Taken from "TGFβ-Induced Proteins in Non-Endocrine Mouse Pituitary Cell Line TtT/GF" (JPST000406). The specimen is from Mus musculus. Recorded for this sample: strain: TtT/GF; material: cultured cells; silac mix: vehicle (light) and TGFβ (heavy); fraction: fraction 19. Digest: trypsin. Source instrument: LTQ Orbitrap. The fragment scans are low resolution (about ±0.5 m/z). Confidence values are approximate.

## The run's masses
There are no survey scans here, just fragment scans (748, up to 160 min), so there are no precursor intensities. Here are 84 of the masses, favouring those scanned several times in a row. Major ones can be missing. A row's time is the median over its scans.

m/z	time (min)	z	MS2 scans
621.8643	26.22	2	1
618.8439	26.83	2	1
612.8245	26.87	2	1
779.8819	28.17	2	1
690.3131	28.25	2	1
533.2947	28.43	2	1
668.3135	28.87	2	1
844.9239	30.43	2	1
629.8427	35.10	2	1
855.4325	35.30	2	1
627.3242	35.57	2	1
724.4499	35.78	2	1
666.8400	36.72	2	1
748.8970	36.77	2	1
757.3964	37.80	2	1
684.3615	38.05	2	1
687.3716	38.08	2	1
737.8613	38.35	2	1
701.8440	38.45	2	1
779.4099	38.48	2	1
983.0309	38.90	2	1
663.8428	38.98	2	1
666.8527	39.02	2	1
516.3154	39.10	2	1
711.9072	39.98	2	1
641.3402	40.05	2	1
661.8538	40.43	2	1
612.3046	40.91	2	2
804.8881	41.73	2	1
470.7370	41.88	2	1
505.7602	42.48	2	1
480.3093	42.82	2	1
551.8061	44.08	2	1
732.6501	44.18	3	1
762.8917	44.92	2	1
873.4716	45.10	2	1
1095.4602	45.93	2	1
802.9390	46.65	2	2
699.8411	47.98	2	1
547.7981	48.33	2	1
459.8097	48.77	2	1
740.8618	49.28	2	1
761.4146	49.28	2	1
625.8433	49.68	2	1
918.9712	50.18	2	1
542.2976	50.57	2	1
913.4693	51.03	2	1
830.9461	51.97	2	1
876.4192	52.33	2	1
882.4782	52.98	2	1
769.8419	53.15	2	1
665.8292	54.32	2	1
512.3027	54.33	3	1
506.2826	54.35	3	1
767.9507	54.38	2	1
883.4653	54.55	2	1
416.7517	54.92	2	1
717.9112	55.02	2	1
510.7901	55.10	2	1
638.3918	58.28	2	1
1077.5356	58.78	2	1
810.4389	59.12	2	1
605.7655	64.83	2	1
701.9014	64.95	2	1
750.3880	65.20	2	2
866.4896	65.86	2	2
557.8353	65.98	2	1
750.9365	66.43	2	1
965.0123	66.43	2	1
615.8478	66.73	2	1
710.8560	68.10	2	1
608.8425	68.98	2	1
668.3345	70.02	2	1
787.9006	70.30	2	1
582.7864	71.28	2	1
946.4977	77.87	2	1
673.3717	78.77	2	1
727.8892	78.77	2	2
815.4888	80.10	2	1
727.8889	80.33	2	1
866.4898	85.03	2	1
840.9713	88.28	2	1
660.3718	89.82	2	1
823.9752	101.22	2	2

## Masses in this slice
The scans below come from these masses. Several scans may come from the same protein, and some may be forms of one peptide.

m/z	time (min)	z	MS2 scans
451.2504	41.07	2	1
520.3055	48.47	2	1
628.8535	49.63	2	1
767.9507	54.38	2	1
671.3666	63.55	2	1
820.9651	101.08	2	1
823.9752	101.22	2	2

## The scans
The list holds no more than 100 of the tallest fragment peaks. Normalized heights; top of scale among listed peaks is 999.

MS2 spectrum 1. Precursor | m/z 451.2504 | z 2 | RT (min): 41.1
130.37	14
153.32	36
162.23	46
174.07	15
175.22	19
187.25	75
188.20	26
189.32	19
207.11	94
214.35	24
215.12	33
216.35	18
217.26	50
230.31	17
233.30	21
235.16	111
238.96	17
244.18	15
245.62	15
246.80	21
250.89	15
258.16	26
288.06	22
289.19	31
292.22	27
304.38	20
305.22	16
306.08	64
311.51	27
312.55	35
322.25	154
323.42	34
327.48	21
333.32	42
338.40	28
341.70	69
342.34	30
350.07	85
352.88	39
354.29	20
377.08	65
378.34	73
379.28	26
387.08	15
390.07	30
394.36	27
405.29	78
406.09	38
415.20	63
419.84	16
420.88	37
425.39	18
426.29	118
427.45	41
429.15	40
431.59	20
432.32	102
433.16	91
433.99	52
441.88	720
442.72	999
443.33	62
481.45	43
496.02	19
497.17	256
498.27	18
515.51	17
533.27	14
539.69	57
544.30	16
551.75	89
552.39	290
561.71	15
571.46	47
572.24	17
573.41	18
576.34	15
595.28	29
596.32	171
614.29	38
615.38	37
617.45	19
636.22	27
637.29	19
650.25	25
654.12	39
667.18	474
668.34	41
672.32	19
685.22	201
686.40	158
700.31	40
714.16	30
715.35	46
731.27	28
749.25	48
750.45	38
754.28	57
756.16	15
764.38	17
Peaks accounted for: a2 at 207.11, b2 at 235.16, b3-H2O at 288.06, b3 at 306.08, b4 at 405.29, y3 at 426.29, y3 isotope at 427.45, p-H2O++ at 441.88, y4 at 497.17, y4 isotope at 498.27, y5 at 596.32, y6 at 667.18, y6 isotope at 668.34, b7-H2O at 731.27, b7 at 749.25
Best candidate: FSAVALC[+57.0215]K[+6.0201]
Match probability: 99%
Could also be: -

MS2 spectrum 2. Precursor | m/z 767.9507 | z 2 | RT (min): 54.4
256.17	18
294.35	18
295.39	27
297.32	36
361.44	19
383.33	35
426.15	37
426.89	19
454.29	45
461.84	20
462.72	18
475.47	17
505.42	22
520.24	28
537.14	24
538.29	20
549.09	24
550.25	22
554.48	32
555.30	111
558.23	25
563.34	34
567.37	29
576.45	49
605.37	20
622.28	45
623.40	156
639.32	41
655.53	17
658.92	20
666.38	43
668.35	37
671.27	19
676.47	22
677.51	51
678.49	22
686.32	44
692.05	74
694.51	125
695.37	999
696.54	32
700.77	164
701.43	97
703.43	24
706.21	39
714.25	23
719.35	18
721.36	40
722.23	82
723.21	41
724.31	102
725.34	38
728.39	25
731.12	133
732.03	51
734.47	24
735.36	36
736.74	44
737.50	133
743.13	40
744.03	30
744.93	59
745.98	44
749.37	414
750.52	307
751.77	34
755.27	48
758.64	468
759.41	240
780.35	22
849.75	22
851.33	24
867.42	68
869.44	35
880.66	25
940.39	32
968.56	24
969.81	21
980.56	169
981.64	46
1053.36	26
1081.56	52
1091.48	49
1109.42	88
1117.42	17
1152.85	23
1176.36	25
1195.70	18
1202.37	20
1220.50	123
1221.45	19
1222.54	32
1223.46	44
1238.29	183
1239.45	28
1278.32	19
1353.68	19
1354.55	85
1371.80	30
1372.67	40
Peaks accounted for: b2 at 297.32, y3 at 383.33, b3 at 426.15, y4 at 454.29, b4-H2O at 537.14, b4 at 555.30, y5 at 567.37, y6 at 666.38, b5 at 668.35, y12++ at 700.77, b6-H2O at 737.50, b6 at 755.27, p-H2O++ at 758.64, y7 at 780.35, b7-H2O at 851.33, y8 at 867.42, b7 at 869.44, b8 at 968.56, y9 at 980.56, y9 isotope at 981.64, b9 at 1081.56, y10-H2O at 1091.48, y10 at 1109.42, y11-H2O at 1220.50, y11-H2O isotope at 1221.45, y11 at 1238.29, y11 isotope at 1239.45, b12 at 1354.55
Best candidate: K[+6.0201]R[+6.0201]EELSNVLAAMR[+6.0201]
Match probability: 99%
Could also be: -

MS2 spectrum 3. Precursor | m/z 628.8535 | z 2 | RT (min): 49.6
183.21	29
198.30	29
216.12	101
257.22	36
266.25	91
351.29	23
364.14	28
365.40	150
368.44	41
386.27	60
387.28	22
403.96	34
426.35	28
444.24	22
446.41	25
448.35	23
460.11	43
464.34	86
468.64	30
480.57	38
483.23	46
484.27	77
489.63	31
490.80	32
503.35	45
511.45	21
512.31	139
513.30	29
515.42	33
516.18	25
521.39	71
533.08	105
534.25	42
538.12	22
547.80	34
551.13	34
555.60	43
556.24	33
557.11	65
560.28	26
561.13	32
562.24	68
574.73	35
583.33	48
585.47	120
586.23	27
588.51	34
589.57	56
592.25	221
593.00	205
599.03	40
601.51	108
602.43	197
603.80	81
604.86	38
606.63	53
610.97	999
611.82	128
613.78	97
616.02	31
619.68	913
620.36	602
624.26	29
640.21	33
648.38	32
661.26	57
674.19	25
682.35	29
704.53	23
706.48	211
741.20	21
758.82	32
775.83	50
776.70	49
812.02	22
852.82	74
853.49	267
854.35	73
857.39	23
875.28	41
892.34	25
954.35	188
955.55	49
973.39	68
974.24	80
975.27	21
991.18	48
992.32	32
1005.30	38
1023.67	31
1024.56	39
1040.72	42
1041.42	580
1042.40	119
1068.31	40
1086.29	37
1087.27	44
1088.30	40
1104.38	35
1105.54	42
Peaks accounted for: b2 at 216.12, y2 at 266.25, y3 at 365.40, y4 at 464.34, y9-H2O++ at 512.31, p-H2O++ at 619.68, y6 at 706.48, y7 at 853.49, y7 isotope at 854.35, b8 at 892.34, b9-H2O at 973.39, y9-H2O at 1023.67, y9-NH3 at 1024.56, y9 at 1041.42, y9 isotope at 1042.40
Best candidate: TNSTFNQVVLK[+6.0201]
Match probability: 99%
Could also be: -

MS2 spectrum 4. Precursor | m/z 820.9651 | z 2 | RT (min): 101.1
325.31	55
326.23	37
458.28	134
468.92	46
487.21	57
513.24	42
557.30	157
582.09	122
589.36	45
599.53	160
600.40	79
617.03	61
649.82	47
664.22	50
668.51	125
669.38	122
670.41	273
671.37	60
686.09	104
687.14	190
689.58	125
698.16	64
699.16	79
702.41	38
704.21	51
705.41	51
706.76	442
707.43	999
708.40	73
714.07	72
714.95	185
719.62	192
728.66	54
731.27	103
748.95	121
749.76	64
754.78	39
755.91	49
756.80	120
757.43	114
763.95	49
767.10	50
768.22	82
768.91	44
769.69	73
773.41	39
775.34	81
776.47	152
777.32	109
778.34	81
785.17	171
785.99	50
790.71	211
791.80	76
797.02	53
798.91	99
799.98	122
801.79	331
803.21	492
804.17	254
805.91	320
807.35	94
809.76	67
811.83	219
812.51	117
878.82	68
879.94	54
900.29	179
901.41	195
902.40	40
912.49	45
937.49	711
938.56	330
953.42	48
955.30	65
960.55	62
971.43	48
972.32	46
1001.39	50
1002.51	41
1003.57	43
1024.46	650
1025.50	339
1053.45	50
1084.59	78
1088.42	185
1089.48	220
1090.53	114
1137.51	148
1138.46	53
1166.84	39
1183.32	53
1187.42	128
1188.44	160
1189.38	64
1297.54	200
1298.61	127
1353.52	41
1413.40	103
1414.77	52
Peaks accounted for: y4 at 458.28, b5-NH3 at 487.21, y5 at 557.30, y6 at 670.41, y6 isotope at 671.37, b7-H2O at 686.09, b7-NH3 at 687.14, b7 at 704.21, y15++ at 763.95, p-H2O++ at 811.83, y9 at 937.49, y9 isotope at 938.56, b10-H2O at 953.42, b10 at 971.43, y10 at 1024.46, y10 isotope at 1025.50, b11 at 1084.59, y11 at 1137.51, y11 isotope at 1138.46, y12 at 1297.54, y12 isotope at 1298.61, b14 at 1353.52
Best candidate: NAGTC[+57.0215]LSPAVIVGLLR
Match probability: 99%
Could also be: -

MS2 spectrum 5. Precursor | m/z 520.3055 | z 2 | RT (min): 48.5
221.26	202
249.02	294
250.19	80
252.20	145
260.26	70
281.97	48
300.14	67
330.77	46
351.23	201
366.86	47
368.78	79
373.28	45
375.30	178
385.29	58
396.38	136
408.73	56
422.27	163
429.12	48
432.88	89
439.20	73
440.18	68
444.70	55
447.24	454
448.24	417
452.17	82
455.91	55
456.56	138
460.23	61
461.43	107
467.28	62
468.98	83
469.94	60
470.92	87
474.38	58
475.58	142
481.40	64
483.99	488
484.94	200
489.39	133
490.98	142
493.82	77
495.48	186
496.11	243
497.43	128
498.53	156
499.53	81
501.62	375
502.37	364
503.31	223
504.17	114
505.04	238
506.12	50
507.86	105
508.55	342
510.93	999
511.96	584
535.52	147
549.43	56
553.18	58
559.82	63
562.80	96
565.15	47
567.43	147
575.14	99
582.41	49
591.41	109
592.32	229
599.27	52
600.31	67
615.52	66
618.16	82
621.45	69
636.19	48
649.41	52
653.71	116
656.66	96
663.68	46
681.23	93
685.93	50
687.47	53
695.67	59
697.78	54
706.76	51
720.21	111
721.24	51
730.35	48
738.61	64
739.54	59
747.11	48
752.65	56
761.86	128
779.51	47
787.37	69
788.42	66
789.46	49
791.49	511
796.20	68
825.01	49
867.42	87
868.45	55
Peaks accounted for: b2 at 249.02, y2 at 252.20, y3 at 351.23, y8++ at 396.38, y4 at 422.27, p-H2O++ at 510.93, y6 at 592.32, b6-H2O at 600.31, b8 at 788.42, y8 at 791.49
Best candidate: TFAQGLAVAR[+6.0201]
Match probability: 99%
Could also be: -

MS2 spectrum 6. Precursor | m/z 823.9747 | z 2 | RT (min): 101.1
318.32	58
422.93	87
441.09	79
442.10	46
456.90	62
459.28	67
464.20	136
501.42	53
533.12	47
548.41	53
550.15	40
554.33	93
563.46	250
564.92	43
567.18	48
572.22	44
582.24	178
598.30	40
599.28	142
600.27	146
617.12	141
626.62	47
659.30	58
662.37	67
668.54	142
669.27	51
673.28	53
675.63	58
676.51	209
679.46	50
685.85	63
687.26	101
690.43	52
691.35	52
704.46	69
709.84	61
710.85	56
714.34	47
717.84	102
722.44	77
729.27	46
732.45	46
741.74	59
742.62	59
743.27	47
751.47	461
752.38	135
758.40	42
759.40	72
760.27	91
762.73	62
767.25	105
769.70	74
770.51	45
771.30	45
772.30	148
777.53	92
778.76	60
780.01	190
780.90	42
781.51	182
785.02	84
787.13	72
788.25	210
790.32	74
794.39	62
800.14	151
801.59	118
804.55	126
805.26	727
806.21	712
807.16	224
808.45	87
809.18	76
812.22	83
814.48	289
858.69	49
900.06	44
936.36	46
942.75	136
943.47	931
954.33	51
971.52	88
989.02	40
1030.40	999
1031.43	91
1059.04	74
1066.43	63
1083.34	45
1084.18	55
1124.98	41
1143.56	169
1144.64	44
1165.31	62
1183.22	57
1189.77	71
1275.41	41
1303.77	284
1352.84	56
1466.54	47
Relative to scan 4, this peptide measures about 6.02 Da heavier. The peaks in common include that scan's b10. Shifted by that mass: that scan's y4 to 464.20, y6 to 676.51, y9 to 943.47, y10 to 1030.40, y11 to 1143.56.
Peaks accounted for: y4 at 464.20, y5 or y11-H2O++ at 563.46, b6-H2O at 599.28, b6-NH3 at 600.27, b6 at 617.12, y6-NH3 at 659.30, y6 at 676.51, b7-NH3 at 687.26, y9 at 943.47, b10-NH3 at 954.33, b10 at 971.52, y10 at 1030.40, y10 isotope at 1031.43, b11-H2O at 1066.43, y11 at 1143.56, y11 isotope at 1144.64, y12 at 1303.77, b15 at 1466.54
Best candidate: NAGTC[+57.0215]LSPAVIVGLLR[+6.0201]
Match probability: 99%
Could also be: -

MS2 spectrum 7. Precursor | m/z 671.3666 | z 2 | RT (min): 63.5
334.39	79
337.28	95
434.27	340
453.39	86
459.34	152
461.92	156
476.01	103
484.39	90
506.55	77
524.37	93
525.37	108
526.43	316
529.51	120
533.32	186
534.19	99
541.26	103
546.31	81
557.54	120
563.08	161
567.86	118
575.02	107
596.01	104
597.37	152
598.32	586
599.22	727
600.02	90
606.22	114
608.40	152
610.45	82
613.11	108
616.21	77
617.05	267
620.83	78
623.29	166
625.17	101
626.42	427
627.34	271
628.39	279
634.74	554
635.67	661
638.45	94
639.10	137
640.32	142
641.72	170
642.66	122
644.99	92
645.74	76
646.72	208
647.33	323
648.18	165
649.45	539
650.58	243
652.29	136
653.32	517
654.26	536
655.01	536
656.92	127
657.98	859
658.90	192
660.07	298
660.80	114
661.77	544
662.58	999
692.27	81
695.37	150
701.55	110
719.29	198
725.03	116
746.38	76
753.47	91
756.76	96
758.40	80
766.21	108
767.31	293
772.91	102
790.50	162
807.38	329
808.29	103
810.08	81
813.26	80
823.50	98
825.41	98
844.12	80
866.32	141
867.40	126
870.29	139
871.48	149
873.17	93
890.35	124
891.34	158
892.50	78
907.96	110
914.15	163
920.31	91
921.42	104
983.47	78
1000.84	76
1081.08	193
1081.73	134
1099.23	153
Peaks accounted for: -
Best candidate: no reliable match

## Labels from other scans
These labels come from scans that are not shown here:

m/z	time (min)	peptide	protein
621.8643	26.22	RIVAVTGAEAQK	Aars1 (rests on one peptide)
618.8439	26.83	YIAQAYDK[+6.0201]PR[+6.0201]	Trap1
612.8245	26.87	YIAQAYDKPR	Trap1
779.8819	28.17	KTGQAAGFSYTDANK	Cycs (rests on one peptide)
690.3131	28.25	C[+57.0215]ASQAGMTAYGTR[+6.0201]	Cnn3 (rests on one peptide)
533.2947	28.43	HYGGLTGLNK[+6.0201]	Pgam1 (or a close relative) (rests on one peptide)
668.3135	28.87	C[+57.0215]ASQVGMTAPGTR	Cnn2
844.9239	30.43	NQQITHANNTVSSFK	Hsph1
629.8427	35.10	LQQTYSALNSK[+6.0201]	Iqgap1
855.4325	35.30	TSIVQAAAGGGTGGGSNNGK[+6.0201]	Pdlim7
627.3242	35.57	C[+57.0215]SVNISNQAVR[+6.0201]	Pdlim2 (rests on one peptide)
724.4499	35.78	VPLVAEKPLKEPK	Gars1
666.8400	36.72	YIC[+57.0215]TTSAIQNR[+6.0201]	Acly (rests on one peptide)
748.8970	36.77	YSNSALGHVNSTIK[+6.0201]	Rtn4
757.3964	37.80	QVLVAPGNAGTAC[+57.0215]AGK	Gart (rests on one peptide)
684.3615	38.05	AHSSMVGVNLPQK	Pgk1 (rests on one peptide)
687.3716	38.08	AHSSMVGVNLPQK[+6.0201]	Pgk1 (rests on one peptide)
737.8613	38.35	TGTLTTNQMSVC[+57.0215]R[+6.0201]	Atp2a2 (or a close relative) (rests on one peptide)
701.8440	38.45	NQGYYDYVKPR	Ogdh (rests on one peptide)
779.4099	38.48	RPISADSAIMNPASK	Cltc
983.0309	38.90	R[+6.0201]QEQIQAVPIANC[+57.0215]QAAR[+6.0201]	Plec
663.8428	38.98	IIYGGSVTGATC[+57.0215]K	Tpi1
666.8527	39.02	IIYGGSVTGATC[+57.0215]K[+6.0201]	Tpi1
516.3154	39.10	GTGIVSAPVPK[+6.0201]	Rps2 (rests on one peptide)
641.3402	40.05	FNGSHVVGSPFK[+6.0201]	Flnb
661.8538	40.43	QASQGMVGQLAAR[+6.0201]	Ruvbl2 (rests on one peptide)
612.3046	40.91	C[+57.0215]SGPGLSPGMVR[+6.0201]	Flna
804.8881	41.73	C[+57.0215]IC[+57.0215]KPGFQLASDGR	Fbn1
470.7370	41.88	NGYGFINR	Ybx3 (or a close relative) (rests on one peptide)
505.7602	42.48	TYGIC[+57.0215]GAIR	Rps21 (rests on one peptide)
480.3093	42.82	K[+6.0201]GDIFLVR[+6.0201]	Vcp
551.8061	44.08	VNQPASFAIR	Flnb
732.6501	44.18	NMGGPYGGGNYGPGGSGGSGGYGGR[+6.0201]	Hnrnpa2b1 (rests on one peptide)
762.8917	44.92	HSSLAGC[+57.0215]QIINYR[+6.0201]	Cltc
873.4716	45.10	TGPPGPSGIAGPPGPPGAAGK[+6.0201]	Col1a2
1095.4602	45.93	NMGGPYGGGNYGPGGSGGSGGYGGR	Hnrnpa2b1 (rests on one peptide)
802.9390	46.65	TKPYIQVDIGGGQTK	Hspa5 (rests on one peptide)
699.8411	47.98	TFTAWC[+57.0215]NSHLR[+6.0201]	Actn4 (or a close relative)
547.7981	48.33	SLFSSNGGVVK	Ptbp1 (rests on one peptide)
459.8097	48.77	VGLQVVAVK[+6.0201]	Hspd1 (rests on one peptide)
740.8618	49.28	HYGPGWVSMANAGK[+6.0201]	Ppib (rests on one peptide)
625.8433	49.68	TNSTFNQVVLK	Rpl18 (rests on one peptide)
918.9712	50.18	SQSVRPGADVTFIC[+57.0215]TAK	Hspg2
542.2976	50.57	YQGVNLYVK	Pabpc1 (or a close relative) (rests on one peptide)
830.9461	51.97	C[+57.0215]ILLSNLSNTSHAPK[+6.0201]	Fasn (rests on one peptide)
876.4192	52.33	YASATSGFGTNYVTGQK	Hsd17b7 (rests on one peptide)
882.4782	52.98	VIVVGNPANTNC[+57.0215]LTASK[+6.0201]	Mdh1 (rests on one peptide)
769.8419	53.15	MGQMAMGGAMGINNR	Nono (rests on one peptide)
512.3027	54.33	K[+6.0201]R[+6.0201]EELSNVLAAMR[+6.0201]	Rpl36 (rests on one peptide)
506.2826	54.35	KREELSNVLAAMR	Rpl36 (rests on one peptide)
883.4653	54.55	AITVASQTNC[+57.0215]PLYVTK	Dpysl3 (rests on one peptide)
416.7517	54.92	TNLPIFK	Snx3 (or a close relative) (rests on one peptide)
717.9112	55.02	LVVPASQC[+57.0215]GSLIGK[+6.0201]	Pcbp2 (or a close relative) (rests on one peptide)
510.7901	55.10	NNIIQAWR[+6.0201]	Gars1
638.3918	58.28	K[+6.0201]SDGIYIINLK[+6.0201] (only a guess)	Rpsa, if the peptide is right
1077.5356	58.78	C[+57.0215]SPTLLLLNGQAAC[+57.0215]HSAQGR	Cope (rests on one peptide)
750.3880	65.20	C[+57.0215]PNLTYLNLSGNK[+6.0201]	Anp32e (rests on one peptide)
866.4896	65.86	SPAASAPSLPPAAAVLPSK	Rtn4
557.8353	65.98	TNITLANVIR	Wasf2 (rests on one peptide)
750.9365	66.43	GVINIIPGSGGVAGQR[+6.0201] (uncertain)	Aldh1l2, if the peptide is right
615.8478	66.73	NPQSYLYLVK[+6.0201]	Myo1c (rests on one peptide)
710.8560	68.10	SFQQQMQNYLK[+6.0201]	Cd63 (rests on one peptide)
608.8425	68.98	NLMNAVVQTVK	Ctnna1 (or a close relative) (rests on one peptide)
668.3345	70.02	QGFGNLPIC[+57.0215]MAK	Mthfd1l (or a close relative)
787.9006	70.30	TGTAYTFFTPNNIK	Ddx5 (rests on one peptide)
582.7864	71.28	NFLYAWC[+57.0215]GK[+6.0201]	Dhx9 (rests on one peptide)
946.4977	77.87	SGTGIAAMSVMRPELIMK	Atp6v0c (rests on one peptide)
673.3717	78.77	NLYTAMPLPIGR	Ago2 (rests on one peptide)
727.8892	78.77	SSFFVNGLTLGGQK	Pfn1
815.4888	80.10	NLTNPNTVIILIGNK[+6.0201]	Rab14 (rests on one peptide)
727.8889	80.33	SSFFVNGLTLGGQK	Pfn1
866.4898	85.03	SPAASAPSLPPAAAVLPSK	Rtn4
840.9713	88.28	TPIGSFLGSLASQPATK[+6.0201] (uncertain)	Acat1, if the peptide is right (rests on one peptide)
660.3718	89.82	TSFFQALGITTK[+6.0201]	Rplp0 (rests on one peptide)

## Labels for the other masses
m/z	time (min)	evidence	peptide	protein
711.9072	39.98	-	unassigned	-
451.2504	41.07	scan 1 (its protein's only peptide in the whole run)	FSAVALC[+57.0215]K[+6.0201]	Uchl1 (rests on one peptide)
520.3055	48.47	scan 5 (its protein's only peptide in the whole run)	TFAQGLAVAR[+6.0201]	Gpc4 (rests on one peptide)
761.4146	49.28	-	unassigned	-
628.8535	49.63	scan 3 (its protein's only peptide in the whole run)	TNSTFNQVVLK[+6.0201]	Rpl18 (rests on one peptide)
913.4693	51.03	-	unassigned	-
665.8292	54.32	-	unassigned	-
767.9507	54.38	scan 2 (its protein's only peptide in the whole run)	K[+6.0201]R[+6.0201]EELSNVLAAMR[+6.0201]	Rpl36 (rests on one peptide)
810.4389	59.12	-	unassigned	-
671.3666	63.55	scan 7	unassigned	-
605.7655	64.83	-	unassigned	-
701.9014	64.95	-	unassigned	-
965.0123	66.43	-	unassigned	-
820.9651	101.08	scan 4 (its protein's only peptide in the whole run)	NAGTC[+57.0215]LSPAVIVGLLR	Phgdh (rests on one peptide)
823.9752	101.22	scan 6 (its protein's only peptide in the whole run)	NAGTC[+57.0215]LSPAVIVGLLR[+6.0201]	Phgdh (rests on one peptide)